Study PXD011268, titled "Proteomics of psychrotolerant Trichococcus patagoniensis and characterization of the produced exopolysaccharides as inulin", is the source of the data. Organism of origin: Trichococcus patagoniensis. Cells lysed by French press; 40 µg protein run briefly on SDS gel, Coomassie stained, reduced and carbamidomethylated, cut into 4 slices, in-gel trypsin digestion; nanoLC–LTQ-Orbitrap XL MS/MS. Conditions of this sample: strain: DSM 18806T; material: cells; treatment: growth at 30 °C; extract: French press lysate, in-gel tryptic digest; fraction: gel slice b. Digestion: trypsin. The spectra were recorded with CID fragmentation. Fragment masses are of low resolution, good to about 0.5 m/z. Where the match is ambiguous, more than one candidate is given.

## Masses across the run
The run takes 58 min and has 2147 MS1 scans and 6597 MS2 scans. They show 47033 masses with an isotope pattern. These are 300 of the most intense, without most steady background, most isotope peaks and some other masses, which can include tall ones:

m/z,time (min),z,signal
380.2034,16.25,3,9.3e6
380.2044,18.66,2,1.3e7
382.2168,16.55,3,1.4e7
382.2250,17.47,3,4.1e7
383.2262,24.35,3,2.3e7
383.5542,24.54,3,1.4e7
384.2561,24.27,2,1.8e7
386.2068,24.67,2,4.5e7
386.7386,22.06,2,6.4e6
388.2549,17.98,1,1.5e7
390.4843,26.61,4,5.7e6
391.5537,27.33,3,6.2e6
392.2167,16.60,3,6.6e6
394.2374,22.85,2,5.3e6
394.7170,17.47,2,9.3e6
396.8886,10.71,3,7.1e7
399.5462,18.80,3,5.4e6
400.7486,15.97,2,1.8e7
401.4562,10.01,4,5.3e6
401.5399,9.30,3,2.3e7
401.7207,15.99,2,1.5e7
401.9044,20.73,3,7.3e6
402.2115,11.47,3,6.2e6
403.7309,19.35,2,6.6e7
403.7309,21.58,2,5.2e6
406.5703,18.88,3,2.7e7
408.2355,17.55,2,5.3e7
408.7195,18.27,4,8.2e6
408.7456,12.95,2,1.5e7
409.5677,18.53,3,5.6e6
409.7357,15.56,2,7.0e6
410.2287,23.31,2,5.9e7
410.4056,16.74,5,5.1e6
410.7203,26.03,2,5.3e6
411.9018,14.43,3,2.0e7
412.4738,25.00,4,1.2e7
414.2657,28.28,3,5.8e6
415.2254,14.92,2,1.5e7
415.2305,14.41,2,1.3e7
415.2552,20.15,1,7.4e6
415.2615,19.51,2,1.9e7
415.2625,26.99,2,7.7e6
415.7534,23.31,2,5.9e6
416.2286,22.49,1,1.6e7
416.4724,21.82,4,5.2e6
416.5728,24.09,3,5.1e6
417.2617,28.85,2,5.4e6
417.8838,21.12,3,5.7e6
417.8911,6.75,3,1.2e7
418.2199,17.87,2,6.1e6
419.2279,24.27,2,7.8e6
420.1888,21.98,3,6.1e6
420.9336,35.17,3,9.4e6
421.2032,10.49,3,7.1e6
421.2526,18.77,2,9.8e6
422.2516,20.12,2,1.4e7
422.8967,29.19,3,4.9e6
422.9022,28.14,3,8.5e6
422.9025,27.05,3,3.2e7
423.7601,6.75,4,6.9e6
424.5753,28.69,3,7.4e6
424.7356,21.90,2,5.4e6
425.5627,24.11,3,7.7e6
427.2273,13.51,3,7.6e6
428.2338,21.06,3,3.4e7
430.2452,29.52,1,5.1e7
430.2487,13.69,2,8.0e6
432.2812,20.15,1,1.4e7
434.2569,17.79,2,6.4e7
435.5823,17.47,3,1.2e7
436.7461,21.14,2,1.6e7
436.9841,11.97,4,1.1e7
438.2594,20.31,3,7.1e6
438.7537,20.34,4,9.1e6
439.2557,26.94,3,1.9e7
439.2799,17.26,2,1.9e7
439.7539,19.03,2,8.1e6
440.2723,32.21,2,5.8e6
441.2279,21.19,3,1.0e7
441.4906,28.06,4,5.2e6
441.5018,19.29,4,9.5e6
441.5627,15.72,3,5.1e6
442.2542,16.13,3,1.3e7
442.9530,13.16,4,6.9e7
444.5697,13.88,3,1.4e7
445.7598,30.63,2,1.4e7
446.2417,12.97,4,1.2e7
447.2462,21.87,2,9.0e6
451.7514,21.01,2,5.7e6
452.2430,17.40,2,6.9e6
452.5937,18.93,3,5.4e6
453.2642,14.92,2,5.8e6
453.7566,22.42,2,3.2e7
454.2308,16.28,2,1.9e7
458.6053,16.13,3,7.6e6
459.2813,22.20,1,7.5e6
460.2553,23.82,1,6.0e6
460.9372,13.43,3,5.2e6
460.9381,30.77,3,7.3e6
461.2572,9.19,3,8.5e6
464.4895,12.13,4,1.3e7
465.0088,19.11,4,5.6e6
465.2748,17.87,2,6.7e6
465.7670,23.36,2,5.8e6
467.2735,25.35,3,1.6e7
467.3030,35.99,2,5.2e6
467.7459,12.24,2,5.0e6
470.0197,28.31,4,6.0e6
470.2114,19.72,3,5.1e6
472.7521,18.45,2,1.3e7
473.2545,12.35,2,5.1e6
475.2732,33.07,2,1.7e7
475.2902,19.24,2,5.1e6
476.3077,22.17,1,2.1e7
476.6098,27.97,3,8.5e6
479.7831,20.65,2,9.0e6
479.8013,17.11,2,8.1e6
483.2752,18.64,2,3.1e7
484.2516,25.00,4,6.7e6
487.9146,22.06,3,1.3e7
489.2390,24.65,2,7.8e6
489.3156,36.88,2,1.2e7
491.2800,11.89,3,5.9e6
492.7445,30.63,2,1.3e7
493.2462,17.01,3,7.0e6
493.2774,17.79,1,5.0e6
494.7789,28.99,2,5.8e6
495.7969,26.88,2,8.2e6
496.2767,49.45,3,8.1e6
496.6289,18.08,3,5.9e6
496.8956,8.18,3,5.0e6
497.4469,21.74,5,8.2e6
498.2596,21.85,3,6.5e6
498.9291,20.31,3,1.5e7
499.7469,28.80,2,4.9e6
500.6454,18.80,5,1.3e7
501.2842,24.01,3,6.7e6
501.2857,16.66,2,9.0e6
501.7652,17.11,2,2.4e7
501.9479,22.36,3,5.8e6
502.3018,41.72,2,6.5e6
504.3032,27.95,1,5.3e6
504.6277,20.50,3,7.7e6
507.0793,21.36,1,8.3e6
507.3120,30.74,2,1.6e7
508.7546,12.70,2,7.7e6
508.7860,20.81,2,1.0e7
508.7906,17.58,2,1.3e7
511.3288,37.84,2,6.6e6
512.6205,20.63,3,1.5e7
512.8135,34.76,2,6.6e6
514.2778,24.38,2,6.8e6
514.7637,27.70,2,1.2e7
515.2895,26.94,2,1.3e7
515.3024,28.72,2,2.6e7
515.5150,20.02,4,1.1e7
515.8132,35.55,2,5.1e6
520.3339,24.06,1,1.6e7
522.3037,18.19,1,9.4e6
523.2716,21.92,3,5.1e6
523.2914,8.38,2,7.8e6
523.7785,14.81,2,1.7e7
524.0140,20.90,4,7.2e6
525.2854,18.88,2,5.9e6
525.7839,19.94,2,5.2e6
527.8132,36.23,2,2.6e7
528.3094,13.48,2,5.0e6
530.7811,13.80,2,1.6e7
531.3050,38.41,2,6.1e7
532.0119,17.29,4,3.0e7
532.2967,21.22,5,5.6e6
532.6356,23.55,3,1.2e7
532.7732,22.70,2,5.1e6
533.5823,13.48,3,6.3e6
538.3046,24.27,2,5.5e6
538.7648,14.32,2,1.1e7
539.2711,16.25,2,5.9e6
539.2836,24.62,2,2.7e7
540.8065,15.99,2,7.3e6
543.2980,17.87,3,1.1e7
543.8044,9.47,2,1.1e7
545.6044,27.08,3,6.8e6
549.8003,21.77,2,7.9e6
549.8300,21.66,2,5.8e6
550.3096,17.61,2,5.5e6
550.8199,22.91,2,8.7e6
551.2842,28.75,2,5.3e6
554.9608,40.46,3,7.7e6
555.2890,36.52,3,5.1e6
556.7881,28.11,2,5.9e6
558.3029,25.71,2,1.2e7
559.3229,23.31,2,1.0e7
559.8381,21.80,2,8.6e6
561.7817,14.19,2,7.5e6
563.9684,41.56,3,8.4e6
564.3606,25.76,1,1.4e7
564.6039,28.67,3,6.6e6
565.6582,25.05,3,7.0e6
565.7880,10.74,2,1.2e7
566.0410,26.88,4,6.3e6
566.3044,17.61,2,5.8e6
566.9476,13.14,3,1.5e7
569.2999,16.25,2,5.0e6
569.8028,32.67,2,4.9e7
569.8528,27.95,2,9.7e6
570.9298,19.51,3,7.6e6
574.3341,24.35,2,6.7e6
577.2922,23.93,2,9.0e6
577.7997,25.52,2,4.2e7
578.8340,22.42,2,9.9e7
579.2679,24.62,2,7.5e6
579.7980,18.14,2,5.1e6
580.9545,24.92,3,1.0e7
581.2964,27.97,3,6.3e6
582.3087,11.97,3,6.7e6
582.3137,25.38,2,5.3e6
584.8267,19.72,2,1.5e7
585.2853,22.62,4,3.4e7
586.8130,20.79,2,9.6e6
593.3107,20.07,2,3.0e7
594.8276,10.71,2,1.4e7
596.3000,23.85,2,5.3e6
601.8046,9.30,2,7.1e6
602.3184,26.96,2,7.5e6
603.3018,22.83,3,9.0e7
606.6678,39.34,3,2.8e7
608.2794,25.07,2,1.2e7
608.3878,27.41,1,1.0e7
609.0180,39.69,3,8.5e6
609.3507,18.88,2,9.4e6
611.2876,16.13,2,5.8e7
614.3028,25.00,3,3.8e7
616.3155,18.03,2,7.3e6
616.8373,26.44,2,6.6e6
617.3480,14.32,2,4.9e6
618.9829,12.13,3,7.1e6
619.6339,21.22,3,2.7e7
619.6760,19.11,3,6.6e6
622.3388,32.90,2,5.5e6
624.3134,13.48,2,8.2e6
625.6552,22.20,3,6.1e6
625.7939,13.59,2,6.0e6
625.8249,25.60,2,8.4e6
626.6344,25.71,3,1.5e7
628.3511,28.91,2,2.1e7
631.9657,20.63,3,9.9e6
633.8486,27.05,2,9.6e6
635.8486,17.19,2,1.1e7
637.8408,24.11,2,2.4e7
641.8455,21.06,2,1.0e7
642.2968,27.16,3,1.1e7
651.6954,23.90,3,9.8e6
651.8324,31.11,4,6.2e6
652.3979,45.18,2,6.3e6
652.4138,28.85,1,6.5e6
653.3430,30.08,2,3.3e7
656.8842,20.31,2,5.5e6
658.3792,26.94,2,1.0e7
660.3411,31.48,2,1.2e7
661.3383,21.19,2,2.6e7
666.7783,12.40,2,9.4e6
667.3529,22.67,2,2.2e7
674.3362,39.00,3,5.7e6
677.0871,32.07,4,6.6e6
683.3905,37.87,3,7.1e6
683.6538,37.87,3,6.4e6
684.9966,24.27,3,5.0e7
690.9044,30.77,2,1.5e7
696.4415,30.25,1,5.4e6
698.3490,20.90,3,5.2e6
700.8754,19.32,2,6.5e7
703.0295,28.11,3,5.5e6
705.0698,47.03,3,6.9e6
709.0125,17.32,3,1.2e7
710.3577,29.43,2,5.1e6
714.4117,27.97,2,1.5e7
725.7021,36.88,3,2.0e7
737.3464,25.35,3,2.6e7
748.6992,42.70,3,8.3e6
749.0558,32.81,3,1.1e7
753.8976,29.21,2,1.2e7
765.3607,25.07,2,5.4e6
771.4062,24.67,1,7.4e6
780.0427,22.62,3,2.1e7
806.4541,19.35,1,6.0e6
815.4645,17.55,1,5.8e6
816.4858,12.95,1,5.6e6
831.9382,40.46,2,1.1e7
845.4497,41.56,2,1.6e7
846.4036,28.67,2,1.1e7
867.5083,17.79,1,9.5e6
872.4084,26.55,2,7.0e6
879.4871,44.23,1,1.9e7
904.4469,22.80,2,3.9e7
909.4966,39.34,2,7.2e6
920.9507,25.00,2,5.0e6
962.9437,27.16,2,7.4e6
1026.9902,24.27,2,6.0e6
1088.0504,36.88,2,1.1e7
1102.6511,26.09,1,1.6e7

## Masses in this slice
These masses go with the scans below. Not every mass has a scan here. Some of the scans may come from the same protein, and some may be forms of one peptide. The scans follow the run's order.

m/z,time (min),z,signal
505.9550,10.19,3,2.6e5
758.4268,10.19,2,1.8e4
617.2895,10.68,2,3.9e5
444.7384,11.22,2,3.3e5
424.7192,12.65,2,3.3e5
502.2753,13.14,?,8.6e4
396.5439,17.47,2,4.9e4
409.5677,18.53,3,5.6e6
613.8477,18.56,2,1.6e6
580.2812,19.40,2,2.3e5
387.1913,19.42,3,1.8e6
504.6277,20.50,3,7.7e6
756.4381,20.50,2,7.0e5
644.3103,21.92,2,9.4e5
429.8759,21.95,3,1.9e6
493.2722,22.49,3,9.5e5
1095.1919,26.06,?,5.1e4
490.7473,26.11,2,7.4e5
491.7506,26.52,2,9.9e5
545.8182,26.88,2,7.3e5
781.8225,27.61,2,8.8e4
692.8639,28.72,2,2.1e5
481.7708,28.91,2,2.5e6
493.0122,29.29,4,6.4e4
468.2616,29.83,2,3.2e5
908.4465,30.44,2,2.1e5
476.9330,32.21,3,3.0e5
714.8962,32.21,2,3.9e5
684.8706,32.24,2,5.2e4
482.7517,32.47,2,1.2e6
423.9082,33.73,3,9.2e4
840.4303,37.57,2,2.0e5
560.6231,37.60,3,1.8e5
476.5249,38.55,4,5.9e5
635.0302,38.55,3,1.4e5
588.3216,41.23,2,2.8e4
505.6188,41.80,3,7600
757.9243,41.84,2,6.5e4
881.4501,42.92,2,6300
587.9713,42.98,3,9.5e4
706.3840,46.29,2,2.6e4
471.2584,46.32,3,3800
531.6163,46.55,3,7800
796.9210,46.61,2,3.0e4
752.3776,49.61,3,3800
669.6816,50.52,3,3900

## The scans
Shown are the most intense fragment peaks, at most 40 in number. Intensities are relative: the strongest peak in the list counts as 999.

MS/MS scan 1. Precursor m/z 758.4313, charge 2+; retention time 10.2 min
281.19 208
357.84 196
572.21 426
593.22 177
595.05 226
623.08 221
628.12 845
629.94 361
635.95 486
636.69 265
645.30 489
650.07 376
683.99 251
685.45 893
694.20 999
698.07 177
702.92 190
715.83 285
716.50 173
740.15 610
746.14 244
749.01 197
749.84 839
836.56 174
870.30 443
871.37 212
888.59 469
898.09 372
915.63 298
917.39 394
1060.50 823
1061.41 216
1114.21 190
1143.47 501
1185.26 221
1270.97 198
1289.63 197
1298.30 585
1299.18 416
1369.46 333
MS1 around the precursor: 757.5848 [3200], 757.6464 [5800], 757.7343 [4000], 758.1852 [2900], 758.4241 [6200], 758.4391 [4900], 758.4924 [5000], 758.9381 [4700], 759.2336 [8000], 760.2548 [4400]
Possible peptides:
  IITKGDNRSEAIAK	99%
Protein: Biotin carboxylase (C8U37_10971, A0A2T5IKF4)
Annotated peaks: y8 = 888.59; y10 +GD = 1060.50; y11++ +K = 595.05; y12 +T = 1289.63; y12++ = 645.30; b6 = 628.12; b8 +NR = 898.09; b10 +SE = 1114.21; b11 +A = 1185.26; b11++ = 593.22; b12 +I = 1298.30; b13 +A = 1369.46; b13++ = 685.45; precursor-H2O++ = 749.01; y10 M+1 = 1061.41; b12 M+1 = 1299.18

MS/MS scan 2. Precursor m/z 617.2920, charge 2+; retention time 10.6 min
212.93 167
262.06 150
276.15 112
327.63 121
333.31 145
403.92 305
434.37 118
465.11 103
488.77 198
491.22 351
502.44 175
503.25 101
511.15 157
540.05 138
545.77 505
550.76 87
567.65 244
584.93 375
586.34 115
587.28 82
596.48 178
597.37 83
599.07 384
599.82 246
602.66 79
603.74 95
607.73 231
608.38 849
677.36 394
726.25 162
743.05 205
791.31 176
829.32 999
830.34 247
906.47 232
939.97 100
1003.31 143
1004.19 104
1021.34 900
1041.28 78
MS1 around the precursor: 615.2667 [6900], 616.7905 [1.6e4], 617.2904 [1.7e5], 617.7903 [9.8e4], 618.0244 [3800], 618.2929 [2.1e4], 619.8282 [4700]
Possible peptides:
  VLDDNGEGTASR	99%
Protein: Subtilisin family serine protease (C8U37_10863, A0A2T5IKZ1)
Annotated peaks: y2 +SR = 262.06; y3 +A = 333.31; y4 +T = 434.37; y5 +G = 491.22; y7 +GE = 677.36; y8 +N = 791.31; y9 +D = 906.47; y10 +D = 1021.34; y10++ = 511.15; y11++ +L = 567.65; b2 +VL = 212.93; y10-H2O = 1003.31; b5-NH3 = 540.05; b7-NH3 = 726.25; b11-H2O = 1041.28; precursor-H2O++ = 608.38; y10-H2O M+1 = 1004.19

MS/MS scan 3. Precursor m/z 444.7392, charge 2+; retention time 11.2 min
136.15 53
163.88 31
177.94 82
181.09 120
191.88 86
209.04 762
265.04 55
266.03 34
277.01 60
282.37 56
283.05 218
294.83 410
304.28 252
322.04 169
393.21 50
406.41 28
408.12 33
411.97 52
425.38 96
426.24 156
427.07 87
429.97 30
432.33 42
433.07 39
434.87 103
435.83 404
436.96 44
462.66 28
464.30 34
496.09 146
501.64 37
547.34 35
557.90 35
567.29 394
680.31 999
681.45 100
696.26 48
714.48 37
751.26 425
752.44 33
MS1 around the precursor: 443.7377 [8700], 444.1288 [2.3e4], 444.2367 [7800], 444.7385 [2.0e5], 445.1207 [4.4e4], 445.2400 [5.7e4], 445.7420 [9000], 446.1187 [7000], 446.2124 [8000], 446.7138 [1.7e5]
Possible peptides:
  HALAASYR	99%
Protein: L-lactate dehydrogenase (C8U37_101210, A0A2T5IRB7)
Annotated peaks: y3 +SYR = 425.38; y4 +A = 496.09; y5 +A = 567.29; y6 +L = 680.31; y7 +A = 751.26; b2 +HA = 209.04; b3 +L = 322.04; b4 +A = 393.21; b5 +A = 464.30; b7 +SY = 714.48; y3-NH3 = 408.12; b3-H2O = 304.28; b7-H2O = 696.26; a2 = 181.09; precursor-H2O++ = 435.83; immonium Y = 136.15; y6 M+1 = 681.45; y7 M+1 = 752.44

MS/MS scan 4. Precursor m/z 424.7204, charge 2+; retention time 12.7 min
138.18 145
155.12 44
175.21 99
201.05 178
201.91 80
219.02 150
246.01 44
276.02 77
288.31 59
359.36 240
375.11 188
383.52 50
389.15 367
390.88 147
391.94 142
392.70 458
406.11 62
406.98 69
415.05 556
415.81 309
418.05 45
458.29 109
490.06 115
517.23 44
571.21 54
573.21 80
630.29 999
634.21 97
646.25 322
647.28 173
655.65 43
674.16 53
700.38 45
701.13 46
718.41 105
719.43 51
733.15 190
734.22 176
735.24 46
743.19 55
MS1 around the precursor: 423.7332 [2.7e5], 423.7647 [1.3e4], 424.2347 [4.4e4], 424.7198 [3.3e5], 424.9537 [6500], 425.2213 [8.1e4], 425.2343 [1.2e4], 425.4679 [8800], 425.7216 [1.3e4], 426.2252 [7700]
Possible peptides:
  AM[Oxidation]GDVAIR	99%
Protein: Biotin carboxylase (C8U37_10971, A0A2T5IKF4)
Annotated peaks: y1 +R = 175.21; y2 +I = 288.31; y3 +A = 359.36; y4 +V = 458.29; y5 +D = 573.21; y6 +G = 630.29; y7++ +M[Oxidation] = 389.15; b2 +AM[Oxidation] = 219.02; b3 +G = 276.02; b4 +D = 390.88; b5 +V = 490.06; b7 +AI = 674.16; b2-H2O = 201.05

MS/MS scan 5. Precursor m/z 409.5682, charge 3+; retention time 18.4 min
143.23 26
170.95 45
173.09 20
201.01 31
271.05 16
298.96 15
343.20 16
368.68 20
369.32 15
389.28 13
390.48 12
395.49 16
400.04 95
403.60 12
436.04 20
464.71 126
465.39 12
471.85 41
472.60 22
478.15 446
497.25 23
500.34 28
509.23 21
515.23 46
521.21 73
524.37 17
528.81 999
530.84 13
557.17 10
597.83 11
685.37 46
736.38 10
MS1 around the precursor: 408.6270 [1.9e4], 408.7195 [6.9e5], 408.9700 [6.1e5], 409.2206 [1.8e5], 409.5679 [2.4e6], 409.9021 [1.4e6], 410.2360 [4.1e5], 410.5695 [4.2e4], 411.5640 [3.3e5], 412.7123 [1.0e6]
Possible peptides:
  GLGAGSVPEVGRK	90%
Protein: Cell division protein FtsZ (ftsZ, A0A2T5IR51)
Annotated peaks: y6 = 685.37; y8++ +SV = 436.04; y9++ +G = 464.71; y10++ +A = 500.34; y11++ +G = 528.81; b2 +GL = 170.95

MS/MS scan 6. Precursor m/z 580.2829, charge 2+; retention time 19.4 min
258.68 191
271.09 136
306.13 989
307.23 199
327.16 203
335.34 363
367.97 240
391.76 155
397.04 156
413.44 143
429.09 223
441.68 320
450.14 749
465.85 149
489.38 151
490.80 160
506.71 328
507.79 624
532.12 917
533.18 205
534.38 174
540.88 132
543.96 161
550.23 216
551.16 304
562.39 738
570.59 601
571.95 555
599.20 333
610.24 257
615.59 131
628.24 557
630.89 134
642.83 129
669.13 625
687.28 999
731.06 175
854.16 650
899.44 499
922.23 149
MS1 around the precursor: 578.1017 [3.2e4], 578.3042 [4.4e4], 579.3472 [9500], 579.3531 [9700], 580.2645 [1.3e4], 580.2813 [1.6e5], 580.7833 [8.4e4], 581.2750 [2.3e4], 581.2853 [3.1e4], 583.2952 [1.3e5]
Possible peptides:
  FLTEHPEMR	99%
Protein: Protein RecA (recA, A0A2T5ILH1)
Annotated peaks: y2 +MR = 306.13; y4 +PE = 532.12; y5 +H = 669.13; y5++ = 335.34; y7 +TE = 899.44; y7++ = 450.14; y8++ +L = 506.71; b5 = 628.24; b7 +PE = 854.16; b5-H2O = 610.24; y4 M+1 = 533.18

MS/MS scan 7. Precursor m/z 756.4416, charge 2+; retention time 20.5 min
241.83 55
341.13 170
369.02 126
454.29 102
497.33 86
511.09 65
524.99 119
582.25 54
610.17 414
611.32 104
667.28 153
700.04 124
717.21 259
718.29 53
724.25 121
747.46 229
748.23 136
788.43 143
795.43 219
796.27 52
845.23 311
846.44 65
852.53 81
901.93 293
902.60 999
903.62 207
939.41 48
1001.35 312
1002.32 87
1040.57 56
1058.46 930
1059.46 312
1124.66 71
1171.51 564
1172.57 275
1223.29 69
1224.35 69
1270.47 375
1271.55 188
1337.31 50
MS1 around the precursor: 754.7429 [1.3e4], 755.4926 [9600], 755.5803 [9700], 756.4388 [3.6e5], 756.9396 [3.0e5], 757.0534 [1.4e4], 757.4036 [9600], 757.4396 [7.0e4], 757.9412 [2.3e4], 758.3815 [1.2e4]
Possible peptides:
  IKVIGVGGAGSNAVNR	99%
Protein: Cell division protein FtsZ (ftsZ, A0A2T5IR51)
Annotated peaks: y7 = 717.21; y8 +A = 788.43; y9 +G = 845.23; y10 +G = 902.60; y11 +V = 1001.35; y12 +G = 1058.46; y13 +I = 1171.51; y14 +V = 1270.47; b2 +IK = 241.83; b3 +V = 341.13; b4 +I = 454.29; b5 +G = 511.09; b6 +V = 610.17; b7 +G = 667.28; b8 +G = 724.25; b9 +A = 795.43; b10 +G = 852.53; b11 +S = 939.41; b13 +NA = 1124.66; y12-H2O = 1040.57; a6 = 582.25; y15++ or y7-NH3 = 700.04; precursor-H2O++ = 747.46; b6 M+1 = 611.32; y7 M+1 = 718.29; b9 M+1 = 796.27; y10 M+1 = 903.62; y11 M+1 = 1002.32; y12 M+1 = 1059.46; y13 M+1 = 1172.57; y14 M+1 = 1271.55

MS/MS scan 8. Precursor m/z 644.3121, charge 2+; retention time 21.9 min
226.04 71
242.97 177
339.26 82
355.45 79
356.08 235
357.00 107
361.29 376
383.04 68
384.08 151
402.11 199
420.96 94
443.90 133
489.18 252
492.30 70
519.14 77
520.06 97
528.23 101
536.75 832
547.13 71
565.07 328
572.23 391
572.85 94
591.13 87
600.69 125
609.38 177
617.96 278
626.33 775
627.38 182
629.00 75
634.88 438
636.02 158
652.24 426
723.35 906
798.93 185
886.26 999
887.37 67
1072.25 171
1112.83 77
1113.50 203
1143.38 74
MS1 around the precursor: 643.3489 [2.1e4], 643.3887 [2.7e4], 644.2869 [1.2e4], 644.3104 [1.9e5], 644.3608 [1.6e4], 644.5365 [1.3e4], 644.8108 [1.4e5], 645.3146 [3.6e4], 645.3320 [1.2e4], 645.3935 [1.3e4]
Possible peptides:
  SGAWYAYKGER	99%
Protein: Protein RecA (recA, A0A2T5ILH1)
Annotated peaks: y3 +GER = 361.29; y4 +K = 489.18; y5 +Y = 652.24; y6 +A = 723.35; y7 +Y = 886.26; y7++ = 443.90; y8 +W = 1072.25; y8++ = 536.75; y9 +A = 1143.38; y9++ = 572.23; y10++ +G = 600.69; b4 = 402.11; b5 +Y = 565.07; b10 = 1113.50; b4-H2O = 384.08; b5-H2O = 547.13; precursor-H2O++ = 634.88; y7 M+1 = 887.37

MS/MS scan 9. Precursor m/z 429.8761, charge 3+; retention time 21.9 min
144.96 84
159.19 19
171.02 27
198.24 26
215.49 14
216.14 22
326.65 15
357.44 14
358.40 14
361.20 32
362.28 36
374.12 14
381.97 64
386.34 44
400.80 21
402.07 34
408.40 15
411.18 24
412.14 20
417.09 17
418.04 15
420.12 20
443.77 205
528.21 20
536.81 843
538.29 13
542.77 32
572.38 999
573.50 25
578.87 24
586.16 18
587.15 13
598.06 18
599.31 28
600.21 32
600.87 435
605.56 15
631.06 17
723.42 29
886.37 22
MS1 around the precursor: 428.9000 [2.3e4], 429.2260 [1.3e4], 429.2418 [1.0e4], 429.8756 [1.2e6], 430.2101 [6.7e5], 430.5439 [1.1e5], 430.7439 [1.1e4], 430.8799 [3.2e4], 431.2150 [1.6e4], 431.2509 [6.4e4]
Same neutral mass as scan 8, in a different charge state and at about the same time. Recurring here: that scan's b4, y3, y6, y7, y7++, y8++, y9++ and y10++.
Possible peptides:
  SGAWYAYKGER	99%
Protein: Protein RecA (recA, A0A2T5ILH1)
Annotated peaks: y3 +GER = 361.20; y6 +AYK = 723.42; y6++ = 362.28; y7 +Y = 886.37; y7++ = 443.77; y8++ +W = 536.81; y9++ +A = 572.38; y9+++ = 381.97; y10++ +G = 600.87; b2 +SG = 144.96; b3 +A = 216.14; b4 +W = 402.07

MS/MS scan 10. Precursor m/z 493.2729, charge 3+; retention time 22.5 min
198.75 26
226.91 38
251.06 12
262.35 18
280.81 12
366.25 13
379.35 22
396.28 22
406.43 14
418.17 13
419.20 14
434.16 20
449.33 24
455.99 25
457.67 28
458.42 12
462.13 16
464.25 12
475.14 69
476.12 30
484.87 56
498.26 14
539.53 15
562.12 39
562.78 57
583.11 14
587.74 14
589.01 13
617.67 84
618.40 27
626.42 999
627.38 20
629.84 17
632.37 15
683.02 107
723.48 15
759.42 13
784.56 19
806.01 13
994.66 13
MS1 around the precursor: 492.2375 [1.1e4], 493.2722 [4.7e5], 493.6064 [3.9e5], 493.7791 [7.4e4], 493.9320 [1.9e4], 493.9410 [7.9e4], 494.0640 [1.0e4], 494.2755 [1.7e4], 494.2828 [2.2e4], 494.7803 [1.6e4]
Possible peptides:
  LIQEAYSIGAERK	99%
Protein: Pyrimidine-nucleoside phosphorylase (C8U37_10519, A0A2T5IMU0)
Annotated peaks: y10++ = 562.78; y11++ +Q = 626.42; y12++ +I = 683.02; y11-H2O++ or y11-NH3++ = 617.67

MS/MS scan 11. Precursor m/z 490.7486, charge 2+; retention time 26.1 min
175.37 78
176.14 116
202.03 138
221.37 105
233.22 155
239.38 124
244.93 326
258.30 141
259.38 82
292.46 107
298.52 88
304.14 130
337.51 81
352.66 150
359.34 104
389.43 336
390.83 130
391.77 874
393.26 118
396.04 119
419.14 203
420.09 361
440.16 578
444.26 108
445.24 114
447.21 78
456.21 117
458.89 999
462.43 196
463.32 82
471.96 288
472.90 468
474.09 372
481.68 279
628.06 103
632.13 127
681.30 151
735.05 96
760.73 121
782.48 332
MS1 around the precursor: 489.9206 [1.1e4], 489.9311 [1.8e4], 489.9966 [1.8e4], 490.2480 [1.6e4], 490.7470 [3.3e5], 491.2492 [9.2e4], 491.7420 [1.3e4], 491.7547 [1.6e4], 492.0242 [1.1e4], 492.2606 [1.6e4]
Possible peptides:
  TPM[Oxidation]LEAFR	90%
Protein: Cell division protein FtsZ (ftsZ, A0A2T5IR51)
Annotated peaks: y1 +R = 175.37; y3 +AF = 393.26; y6 +M[Oxidation]LE = 782.48; y6++ = 391.77; y7++ +P = 440.16; y2-H2O = 304.14; precursor-H2O++ = 481.68

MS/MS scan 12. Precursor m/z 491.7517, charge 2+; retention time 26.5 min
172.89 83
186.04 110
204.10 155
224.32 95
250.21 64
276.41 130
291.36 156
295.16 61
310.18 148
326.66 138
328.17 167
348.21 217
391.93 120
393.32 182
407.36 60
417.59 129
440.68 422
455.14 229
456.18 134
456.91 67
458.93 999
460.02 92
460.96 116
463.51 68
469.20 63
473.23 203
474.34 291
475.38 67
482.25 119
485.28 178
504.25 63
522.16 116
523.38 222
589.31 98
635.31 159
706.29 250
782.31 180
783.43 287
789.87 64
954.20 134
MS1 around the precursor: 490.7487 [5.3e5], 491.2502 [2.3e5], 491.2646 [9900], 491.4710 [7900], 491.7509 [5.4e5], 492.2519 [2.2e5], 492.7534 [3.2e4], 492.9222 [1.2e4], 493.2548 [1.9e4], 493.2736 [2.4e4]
Possible peptides:
  LYAIMDEK	90%
Protein: ATPase subunit of ABC transporter with duplicated ATPase domains (C8U37_1239, A0A2T5IBQ4)
Annotated peaks: y4 = 522.16; y5 +I = 635.31; y6 +A = 706.29; b3 +LYA = 348.21; y4-H2O = 504.25

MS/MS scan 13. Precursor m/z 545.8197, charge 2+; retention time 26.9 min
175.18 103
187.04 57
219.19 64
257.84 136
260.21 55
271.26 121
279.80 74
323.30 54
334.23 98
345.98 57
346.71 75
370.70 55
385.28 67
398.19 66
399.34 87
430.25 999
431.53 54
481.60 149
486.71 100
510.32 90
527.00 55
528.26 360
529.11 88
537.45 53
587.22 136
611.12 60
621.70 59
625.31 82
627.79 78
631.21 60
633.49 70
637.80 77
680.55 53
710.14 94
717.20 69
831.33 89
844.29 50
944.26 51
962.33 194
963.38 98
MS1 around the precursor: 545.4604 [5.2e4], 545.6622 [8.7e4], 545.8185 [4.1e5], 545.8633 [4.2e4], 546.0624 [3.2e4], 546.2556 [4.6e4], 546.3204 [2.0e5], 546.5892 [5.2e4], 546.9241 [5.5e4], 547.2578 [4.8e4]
Possible peptides:
  KLFDNVNLK	98%
Protein: ATPase subunit of ABC transporter with duplicated ATPase domains (C8U37_1239, A0A2T5IBQ4)
Annotated peaks: y2 +LK = 260.21; y5 +NVN = 587.22; y8 +LFD = 962.33; y8++ = 481.60; b6 = 717.20; b7 +N = 831.33; y8 M+1 = 963.38

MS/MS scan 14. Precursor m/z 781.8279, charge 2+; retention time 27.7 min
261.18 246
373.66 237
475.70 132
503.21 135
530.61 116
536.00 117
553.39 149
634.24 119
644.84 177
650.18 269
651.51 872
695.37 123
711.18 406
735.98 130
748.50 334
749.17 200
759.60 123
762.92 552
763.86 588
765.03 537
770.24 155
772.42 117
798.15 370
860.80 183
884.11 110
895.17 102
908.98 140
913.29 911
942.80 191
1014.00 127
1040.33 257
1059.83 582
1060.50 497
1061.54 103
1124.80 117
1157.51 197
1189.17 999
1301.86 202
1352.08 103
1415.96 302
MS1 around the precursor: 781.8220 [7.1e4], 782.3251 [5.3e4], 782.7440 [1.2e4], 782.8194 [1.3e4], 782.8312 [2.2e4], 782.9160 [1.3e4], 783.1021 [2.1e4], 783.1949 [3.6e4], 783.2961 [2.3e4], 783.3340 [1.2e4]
Possible peptides:
  MELEFDSSM[Oxidation]SDGAK	90%
Protein: Cell division protein FtsZ (ftsZ, A0A2T5IR51)
Annotated peaks: y7 = 711.18; y8 +S = 798.15; y9 +D = 913.29; y10 +F = 1060.50; y10++ = 530.61; y11 +E = 1189.17; y12++ +L = 651.51; b2 +ME = 261.18; b4 +LE = 503.21; b5 +F = 650.18; y9-H2O = 895.17; y10 M+1 = 1061.54

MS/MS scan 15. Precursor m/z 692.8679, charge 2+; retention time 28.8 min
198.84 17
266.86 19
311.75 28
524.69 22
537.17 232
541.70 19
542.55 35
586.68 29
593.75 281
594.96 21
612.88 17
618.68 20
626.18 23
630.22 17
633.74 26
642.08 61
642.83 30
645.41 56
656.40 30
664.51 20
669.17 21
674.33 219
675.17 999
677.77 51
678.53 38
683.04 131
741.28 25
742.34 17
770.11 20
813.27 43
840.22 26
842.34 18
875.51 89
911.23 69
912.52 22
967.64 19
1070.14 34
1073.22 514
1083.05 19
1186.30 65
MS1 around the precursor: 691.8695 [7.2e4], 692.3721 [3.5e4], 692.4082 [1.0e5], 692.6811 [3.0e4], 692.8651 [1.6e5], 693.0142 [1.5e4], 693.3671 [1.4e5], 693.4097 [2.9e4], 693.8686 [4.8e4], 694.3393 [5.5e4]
Possible peptides:
  VVLPYYSTM[Oxidation]PAK	90%
Protein: Glycogen synthase (glgA, A0A2T5IN53)
Annotated peaks: y7 = 813.27; y9 +PY = 1073.22; y9++ = 537.17; y10 +L = 1186.30; y10++ = 593.75; b9 = 1070.14

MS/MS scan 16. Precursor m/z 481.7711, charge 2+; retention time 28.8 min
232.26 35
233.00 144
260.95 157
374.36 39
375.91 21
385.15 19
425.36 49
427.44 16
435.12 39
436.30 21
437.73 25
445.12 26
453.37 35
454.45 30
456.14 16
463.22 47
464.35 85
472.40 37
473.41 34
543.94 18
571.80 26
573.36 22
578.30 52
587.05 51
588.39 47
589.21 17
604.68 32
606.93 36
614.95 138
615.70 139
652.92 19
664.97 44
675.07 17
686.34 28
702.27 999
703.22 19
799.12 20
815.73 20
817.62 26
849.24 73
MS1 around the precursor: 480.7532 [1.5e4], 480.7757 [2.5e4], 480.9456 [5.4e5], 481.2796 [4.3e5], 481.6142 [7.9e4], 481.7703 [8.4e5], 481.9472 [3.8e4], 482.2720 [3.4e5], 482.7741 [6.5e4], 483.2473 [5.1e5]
Possible peptides:
  LFDNVNLK	99%
Protein: ATPase subunit of ABC transporter with duplicated ATPase domains (C8U37_1239, A0A2T5IBQ4)
Annotated peaks: y6 = 702.27; y7 +F = 849.24; b2 +LF = 260.95; b3 +D = 375.91; b7-NH3 = 799.12; a2 = 233.00

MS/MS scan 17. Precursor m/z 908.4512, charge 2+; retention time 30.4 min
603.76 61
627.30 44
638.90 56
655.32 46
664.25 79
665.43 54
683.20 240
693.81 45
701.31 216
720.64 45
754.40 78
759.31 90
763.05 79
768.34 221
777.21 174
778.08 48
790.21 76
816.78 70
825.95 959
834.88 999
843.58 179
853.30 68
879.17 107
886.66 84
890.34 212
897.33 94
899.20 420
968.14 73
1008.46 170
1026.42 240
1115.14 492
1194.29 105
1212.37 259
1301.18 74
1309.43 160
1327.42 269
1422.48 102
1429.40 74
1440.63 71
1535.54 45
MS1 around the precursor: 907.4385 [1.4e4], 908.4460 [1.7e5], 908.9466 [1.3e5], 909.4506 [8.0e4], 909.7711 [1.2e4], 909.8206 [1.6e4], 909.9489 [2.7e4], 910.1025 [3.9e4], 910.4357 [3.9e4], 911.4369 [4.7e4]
Possible peptides:
  EKEKGEPVESVDLLDE	99%
Protein: Protein RecA (recA, A0A2T5ILH1)
Annotated peaks: y7 = 790.21; y10 +PVE = 1115.14; y13 +KGE = 1429.40; y15++ +KE = 843.58; b6 = 701.31; b8 +PV = 897.33; b9 +E = 1026.42; b11 +SV = 1212.37; b12 +D = 1327.42; b12++ = 664.25; b13 +L = 1440.63; b14++ +L = 777.21; b6-H2O = 683.20; b8-H2O = 879.17; b9-H2O = 1008.46; b11-H2O = 1194.29; b12-H2O = 1309.43; b13-H2O = 1422.48; b14-H2O = 1535.54; b15-H2O++ = 825.95; b15++ or y15-H2O++ = 834.88; precursor-H2O++ = 899.20

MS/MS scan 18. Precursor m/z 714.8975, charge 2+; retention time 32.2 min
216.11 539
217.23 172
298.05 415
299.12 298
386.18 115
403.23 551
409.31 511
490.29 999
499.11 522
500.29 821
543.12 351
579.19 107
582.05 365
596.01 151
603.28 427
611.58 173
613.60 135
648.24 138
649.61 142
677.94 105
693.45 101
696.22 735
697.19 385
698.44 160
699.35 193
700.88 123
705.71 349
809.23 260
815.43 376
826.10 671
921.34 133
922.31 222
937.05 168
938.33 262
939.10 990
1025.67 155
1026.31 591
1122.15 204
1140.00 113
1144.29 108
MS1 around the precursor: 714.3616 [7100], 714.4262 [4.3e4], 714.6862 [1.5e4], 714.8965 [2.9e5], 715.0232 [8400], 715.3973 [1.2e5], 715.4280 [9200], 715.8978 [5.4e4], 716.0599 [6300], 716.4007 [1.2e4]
Possible peptides:
  ANVDTLVIISNNR	90%
Protein: Cell division protein FtsZ (ftsZ, A0A2T5IR51)
Annotated peaks: y3 +NNR = 403.23; y4 +S = 490.29; y5 +I = 603.28; y7 +VI = 815.43; b10 = 1026.31; y3-NH3 = 386.18; y6-H2O = 698.44; y6-NH3 = 699.35; precursor-H2O++ = 705.71

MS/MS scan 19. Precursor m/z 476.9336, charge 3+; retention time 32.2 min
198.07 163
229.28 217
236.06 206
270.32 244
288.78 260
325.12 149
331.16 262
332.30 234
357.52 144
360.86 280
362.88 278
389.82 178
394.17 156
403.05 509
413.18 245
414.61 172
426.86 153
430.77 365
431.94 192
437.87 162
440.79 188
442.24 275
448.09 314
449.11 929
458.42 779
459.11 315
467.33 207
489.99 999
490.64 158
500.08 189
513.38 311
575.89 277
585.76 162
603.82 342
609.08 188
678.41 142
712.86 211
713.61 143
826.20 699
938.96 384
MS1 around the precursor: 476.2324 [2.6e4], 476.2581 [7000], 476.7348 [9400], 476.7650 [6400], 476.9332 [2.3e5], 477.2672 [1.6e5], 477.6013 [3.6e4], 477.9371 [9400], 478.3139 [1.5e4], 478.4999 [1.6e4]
Possible peptides:
  ANVDTLVIISNNR	90%
Protein: Cell division protein FtsZ (ftsZ, A0A2T5IR51)
Annotated peaks: y2 +NR = 288.78; y3 +N = 403.05; y4 +S = 489.99; b7++ = 357.52; b8 +I = 826.20; b10++ +IS = 513.38

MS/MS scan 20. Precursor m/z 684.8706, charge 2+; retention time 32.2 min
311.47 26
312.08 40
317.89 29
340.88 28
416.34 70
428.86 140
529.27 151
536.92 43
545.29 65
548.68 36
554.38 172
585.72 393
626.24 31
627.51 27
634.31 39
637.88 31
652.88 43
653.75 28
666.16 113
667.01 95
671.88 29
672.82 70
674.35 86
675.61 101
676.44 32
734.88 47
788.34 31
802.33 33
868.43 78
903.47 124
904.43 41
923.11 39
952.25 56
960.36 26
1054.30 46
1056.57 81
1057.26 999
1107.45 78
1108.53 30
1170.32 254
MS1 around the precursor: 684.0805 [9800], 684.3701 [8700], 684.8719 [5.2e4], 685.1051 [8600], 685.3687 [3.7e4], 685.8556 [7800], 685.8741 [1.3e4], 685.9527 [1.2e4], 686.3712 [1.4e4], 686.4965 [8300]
Relative to scan 15, the neutral mass is about 15.99 Da lighter. Moved by the same mass, divided by the ion's charge: that scan's b9 to 1054.30, y9 to 1057.26, y9++ to 529.27, y10 to 1170.32, y10++ to 585.72.
Possible peptides:
  VVLPYYSTMPAK	99%
Protein: Glycogen synthase (glgA, A0A2T5IN53)
Annotated peaks: y6 = 634.31; y8 +YY = 960.36; y9 +P = 1057.26; y9++ = 529.27; y10 +L = 1170.32; y10++ = 585.72; b3 +VVL = 312.08; b8 = 923.11; b9 +M = 1054.30; y4-NH3 = 428.86; b5-H2O = 554.38; precursor-H2O++ = 675.61

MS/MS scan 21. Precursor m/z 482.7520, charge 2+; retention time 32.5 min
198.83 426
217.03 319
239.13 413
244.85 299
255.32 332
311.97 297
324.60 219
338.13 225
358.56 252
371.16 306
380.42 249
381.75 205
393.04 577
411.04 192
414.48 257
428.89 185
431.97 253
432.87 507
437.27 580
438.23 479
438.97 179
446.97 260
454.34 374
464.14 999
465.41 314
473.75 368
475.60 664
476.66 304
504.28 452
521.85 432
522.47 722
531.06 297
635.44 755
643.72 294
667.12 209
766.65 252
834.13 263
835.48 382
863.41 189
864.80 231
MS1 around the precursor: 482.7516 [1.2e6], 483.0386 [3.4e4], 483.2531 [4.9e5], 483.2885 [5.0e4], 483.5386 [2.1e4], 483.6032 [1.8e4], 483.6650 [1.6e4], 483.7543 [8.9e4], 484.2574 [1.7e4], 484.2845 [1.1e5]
Possible peptides:
  TPMLEAFR	99%
Protein: Cell division protein FtsZ (ftsZ, A0A2T5IR51)
Annotated peaks: y3 +AFR = 393.04; y4 +E = 522.47; y5 +L = 635.44; y7 +PM = 863.41; b2 +TP = 198.83; b3-H2O = 311.97; precursor-H2O++ = 473.75

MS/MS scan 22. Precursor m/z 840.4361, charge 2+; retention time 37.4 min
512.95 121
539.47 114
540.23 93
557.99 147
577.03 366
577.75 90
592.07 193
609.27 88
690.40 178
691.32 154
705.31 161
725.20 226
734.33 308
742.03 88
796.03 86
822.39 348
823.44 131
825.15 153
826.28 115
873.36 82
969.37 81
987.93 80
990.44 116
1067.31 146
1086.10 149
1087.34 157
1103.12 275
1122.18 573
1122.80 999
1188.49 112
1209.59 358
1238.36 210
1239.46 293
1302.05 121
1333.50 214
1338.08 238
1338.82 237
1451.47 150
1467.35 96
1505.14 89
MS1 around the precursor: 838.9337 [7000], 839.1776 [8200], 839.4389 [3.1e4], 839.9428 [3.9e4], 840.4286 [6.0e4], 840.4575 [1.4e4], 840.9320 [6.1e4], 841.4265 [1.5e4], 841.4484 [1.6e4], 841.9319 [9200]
Possible peptides:
  VLEESPSTFITEATR	99%
Protein: Biotin carboxylase (C8U37_10971, A0A2T5IKF4)
Annotated peaks: y5 = 577.03; y6 +I = 690.40; y10 = 1122.80; y11 +S = 1209.59; y13 +EE = 1467.35; y13++ = 734.33; b5 = 557.99; b7 +PS = 742.03; b9 +TF = 990.44; b12 +ITE = 1333.50; b8-H2O = 825.15

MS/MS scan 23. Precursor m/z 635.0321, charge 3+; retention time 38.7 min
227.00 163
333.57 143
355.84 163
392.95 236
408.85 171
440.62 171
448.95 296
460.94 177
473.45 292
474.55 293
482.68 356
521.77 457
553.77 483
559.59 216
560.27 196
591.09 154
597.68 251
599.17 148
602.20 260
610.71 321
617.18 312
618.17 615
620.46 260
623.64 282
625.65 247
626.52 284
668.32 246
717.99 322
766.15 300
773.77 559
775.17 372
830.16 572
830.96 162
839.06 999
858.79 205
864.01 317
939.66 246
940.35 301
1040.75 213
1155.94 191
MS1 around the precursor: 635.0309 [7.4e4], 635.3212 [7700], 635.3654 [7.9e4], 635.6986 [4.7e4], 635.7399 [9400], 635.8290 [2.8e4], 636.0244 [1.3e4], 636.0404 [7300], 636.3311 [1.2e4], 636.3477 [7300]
Possible peptides:
  LLEIVDKKTPMLEAFR	99%
Protein: Cell division protein FtsZ (ftsZ, A0A2T5IR51)
Annotated peaks: y3 +AFR = 392.95; y6 +MLE = 766.15; y8++ +TP = 482.68; y10++ +KK = 610.71; y11++ +D = 668.32; y12++ +V = 717.99; y14++ +EI = 839.06; y14+++ = 559.59; b2 +LL = 227.00; b3 +E = 355.84; b10-H2O++ = 560.27; b11-H2O++ = 625.65

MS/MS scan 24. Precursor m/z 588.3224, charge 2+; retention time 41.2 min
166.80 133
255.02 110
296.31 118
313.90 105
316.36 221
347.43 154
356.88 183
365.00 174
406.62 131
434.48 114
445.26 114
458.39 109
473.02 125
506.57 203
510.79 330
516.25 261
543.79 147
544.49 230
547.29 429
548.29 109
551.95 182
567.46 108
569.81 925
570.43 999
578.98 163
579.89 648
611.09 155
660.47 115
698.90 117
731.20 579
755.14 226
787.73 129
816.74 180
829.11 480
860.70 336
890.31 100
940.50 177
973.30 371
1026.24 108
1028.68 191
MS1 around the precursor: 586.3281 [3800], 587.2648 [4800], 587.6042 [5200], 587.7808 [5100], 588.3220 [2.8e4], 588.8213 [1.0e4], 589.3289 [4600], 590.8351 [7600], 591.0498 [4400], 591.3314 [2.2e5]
Possible peptides:
  MAIEALLSEAK	99%
Protein: Tartronate-semialdehyde synthase (C8U37_12138, A0A2T5ICS6)
Annotated peaks: y3 +EAK = 347.43; y5 +LS = 547.29; y6 +L = 660.47; y7 +A = 731.20; y8 +E = 860.70; y9 +I = 973.30; b3 +MAI = 316.36; b4 +E = 445.26; b5 +A = 516.25; b9-H2O = 940.50; y5 M+1 = 548.29

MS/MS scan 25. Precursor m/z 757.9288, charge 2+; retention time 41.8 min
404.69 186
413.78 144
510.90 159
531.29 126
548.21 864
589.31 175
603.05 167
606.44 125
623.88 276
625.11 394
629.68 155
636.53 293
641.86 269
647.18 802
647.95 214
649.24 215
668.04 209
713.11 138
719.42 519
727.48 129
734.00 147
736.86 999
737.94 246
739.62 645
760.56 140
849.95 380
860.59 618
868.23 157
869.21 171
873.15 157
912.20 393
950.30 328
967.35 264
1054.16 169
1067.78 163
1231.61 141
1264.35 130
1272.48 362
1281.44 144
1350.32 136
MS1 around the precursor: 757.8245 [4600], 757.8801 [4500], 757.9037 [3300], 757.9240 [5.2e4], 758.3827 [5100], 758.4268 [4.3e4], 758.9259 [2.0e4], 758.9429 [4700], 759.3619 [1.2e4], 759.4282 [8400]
Possible peptides:
  EIGNDLLIVSNLSK	99%
Protein: ATPase subunit of ABC transporter with duplicated ATPase domains (C8U37_1239, A0A2T5IBQ4)
Annotated peaks: y5 = 548.21; y6 +V = 647.18; y8 +LI = 873.15; y12 = 1272.48; b4 = 413.78; b8 = 868.23; b9 +V = 967.35; b10 +S = 1054.16; b12 +NL = 1281.44; b5-H2O = 510.90; b6-NH3 = 625.11; b9-NH3 = 950.30; b12-NH3 = 1264.35

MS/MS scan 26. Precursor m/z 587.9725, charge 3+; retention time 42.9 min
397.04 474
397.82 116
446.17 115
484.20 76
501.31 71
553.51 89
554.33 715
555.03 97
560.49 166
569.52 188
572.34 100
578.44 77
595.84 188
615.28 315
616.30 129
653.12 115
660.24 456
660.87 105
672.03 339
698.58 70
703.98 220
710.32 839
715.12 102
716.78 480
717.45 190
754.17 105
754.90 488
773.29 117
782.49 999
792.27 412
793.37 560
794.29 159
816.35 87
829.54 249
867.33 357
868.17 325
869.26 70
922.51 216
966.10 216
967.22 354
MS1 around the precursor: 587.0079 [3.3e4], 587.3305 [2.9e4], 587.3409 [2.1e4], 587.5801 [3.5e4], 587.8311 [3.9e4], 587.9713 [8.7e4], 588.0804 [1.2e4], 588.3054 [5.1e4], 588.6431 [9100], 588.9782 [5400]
Possible peptides:
  TPMLEAFREADNVLR	99%
Protein: Cell division protein FtsZ (ftsZ, A0A2T5IR51)
Annotated peaks: y4 = 501.31; y7 +EAD = 816.35; y9++ +FR = 560.49; y10++ +A = 595.84; y11++ +E = 660.24; y12++ +L = 716.78; y13++ +M = 782.49; b5 = 572.34; y4-NH3 = 484.20; y14+++ or b5-H2O = 554.33

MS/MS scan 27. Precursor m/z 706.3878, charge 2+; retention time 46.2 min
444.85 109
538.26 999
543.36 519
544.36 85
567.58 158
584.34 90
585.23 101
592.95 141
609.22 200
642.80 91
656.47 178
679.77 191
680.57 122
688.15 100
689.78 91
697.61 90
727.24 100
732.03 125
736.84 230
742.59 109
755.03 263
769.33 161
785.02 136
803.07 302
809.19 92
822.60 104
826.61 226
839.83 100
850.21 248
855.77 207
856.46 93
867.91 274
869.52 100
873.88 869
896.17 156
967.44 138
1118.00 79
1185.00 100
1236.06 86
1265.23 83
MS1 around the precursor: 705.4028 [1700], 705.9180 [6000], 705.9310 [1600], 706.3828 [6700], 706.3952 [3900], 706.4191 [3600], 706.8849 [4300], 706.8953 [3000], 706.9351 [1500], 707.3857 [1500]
Possible peptides:
  ILFAASEAAPFFK	99%
Protein: Glycogen synthase (glgA, A0A2T5IN53)
Annotated peaks: y4 = 538.26; y5 +A = 609.22; y7 +EA = 809.19; y8 +S = 896.17; y9 +A = 967.44; b4 = 444.85; b7 +ASE = 732.03; b8 +A = 803.07; b6-H2O = 585.23

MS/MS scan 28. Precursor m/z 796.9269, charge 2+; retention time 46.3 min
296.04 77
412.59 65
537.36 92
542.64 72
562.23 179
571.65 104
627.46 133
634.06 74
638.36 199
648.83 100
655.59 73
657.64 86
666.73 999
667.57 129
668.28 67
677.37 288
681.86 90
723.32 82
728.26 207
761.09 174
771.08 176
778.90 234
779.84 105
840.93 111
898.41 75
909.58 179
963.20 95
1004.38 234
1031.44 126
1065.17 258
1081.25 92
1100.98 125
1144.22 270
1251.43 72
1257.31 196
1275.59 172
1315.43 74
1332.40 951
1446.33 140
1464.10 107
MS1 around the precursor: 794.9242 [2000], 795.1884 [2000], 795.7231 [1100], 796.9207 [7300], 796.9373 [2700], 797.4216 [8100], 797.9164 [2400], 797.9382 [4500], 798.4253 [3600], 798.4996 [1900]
Possible peptides:
  FIGPSSTIIDLMGNK	99%
Protein: Biotin carboxylase (C8U37_10971, A0A2T5IKF4)
Annotated peaks: y5 = 562.23; y6 +D = 677.37; y9 +TII = 1004.38; y12++ +PSS = 638.36; y13 +G = 1332.40; y13++ = 666.73; y14++ +I = 723.32; b10 = 1031.44; y10-H2O++ = 537.36; b9-H2O = 898.41; y12 or b12 = 1275.59

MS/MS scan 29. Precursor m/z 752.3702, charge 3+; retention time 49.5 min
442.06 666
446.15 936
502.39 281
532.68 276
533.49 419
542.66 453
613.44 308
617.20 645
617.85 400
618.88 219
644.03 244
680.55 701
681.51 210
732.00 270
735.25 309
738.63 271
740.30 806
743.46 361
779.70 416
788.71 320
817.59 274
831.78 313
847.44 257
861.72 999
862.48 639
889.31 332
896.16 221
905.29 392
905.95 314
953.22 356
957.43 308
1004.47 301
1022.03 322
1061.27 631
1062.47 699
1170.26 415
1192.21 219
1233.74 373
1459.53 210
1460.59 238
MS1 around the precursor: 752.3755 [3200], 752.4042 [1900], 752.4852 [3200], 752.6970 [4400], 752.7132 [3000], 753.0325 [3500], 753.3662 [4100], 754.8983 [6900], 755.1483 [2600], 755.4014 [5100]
Possible peptides: unidentified

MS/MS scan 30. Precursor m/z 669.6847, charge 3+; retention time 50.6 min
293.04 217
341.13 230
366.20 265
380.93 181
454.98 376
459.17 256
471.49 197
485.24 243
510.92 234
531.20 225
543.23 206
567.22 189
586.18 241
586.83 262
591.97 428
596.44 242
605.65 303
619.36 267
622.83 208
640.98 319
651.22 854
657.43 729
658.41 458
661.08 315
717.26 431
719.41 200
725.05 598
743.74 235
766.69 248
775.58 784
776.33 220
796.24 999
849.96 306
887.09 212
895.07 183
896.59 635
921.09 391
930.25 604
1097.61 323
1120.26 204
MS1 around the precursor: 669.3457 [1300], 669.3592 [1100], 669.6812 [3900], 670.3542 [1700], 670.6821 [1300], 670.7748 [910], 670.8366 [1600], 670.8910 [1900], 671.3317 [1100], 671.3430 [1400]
Possible peptides:
  DVTGTVNSLPLIASSIMC[Carbamidomethyl]K selected as M+1	85%
  something else	15%
Protein: Pyrimidine-nucleoside phosphorylase (C8U37_10519, A0A2T5IMU0)
Annotated peaks: y6 = 725.05; y7 +A = 796.24; y13++ = 717.26; y14++ +V = 766.69; y17++ +TGT = 896.59; b11 = 1097.61; b12++ +I = 605.65; b18++ = 930.25; b15-H2O++ = 719.41

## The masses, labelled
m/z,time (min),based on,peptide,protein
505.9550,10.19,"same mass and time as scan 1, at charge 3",IITKGDNRSEAIAK,Biotin carboxylase (A0A2T5IKF4)
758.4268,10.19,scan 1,IITKGDNRSEAIAK,Biotin carboxylase (A0A2T5IKF4)
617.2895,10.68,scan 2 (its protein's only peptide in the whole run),VLDDNGEGTASR,Subtilisin family serine protease (A0A2T5IKZ1) (rests on one peptide)
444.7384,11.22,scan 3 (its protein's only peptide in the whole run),HALAASYR,L-lactate dehydrogenase (A0A2T5IRB7) (rests on one peptide)
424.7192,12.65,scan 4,AM[Oxidation]GDVAIR,Biotin carboxylase (A0A2T5IKF4)
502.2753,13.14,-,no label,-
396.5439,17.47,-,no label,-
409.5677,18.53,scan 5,GLGAGSVPEVGRK,ftsZ
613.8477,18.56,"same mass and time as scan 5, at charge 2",GLGAGSVPEVGRK,ftsZ
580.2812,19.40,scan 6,FLTEHPEMR,recA
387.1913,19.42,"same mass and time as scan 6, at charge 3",FLTEHPEMR,recA
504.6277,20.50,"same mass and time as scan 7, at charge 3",IKVIGVGGAGSNAVNR,ftsZ
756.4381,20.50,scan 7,IKVIGVGGAGSNAVNR,ftsZ
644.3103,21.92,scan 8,SGAWYAYKGER,recA
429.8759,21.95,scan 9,SGAWYAYKGER,recA
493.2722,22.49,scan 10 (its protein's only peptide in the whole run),LIQEAYSIGAERK,Pyrimidine-nucleoside phosphorylase (A0A2T5IMU0) (rests on one peptide)
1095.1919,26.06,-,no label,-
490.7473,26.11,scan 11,TPM[Oxidation]LEAFR,ftsZ
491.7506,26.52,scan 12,LYAIMDEK,ATPase subunit of ABC transporter with duplicated ATPase domains (A0A2T5IBQ4)
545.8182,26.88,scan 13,KLFDNVNLK,ATPase subunit of ABC transporter with duplicated ATPase domains (A0A2T5IBQ4)
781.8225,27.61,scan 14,MELEFDSSM[Oxidation]SDGAK,ftsZ
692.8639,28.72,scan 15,VVLPYYSTM[Oxidation]PAK,glgA
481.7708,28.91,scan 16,LFDNVNLK,ATPase subunit of ABC transporter with duplicated ATPase domains (A0A2T5IBQ4)
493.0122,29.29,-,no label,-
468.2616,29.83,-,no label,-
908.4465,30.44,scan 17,EKEKGEPVESVDLLDE,recA
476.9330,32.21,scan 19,ANVDTLVIISNNR,ftsZ
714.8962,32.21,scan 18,ANVDTLVIISNNR,ftsZ
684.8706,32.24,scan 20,VVLPYYSTMPAK,glgA
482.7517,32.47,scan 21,TPMLEAFR,ftsZ
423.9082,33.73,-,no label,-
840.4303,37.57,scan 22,VLEESPSTFITEATR,Biotin carboxylase (A0A2T5IKF4)
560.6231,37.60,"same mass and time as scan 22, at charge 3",VLEESPSTFITEATR,Biotin carboxylase (A0A2T5IKF4)
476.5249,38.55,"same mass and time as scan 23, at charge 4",LLEIVDKKTPMLEAFR,ftsZ
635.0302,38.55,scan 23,LLEIVDKKTPMLEAFR,ftsZ
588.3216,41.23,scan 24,MAIEALLSEAK,Tartronate-semialdehyde synthase (A0A2T5ICS6)
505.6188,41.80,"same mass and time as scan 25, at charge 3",EIGNDLLIVSNLSK,ATPase subunit of ABC transporter with duplicated ATPase domains (A0A2T5IBQ4)
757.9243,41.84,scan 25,EIGNDLLIVSNLSK,ATPase subunit of ABC transporter with duplicated ATPase domains (A0A2T5IBQ4)
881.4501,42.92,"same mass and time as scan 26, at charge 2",TPMLEAFREADNVLR,ftsZ
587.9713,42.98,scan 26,TPMLEAFREADNVLR,ftsZ
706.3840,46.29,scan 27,ILFAASEAAPFFK,glgA
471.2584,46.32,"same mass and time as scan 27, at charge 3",ILFAASEAAPFFK,glgA
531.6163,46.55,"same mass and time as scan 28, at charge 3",FIGPSSTIIDLMGNK,Biotin carboxylase (A0A2T5IKF4)
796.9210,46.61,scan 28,FIGPSSTIIDLMGNK,Biotin carboxylase (A0A2T5IKF4)
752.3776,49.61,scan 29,no label,-
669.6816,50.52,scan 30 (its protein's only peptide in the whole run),DVTGTVNSLPLIASSIMC[Carbamidomethyl]K selected as M+1,Pyrimidine-nucleoside phosphorylase (A0A2T5IMU0) (rests on one peptide)

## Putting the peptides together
- Scans 1, 4, 22 and 28: 4 peptides of Biotin carboxylase (C8U37_10971, A0A2T5IKF4). These scans cover residues 102-116, 238-252, 254-261 and 390-403 of its 458 residues.
- Scans 5, 7, 11, 14, 18, 19, 21, 23 and 26: 7 peptides of Cell division protein FtsZ (ftsZ, A0A2T5IR51). These scans cover residues 1-30, 69-81 and 157-192 of its 429 residues.
- Scans 6, 8, 9 and 17: 3 peptides of Protein RecA (recA, A0A2T5ILH1). These scans cover residues 289-299, 310-318 and 341-356 of its 356 residues.
- Scans 10 and 30: 2 peptides of Pyrimidine-nucleoside phosphorylase (C8U37_10519, A0A2T5IMU0). These scans cover residues 169-187 and 410-422 of its 433 residues.
- Scans 12, 13, 16 and 25: 4 peptides of ATPase subunit of ABC transporter with duplicated ATPase domains (C8U37_1239, A0A2T5IBQ4). These scans cover residues 15-23, 92-99 and 314-327 of its 544 residues.
- Scans 15, 20 and 27: 2 peptides of Glycogen synthase (glgA, A0A2T5IN53). These scans cover residues 3-15 and 39-50 of its 479 residues.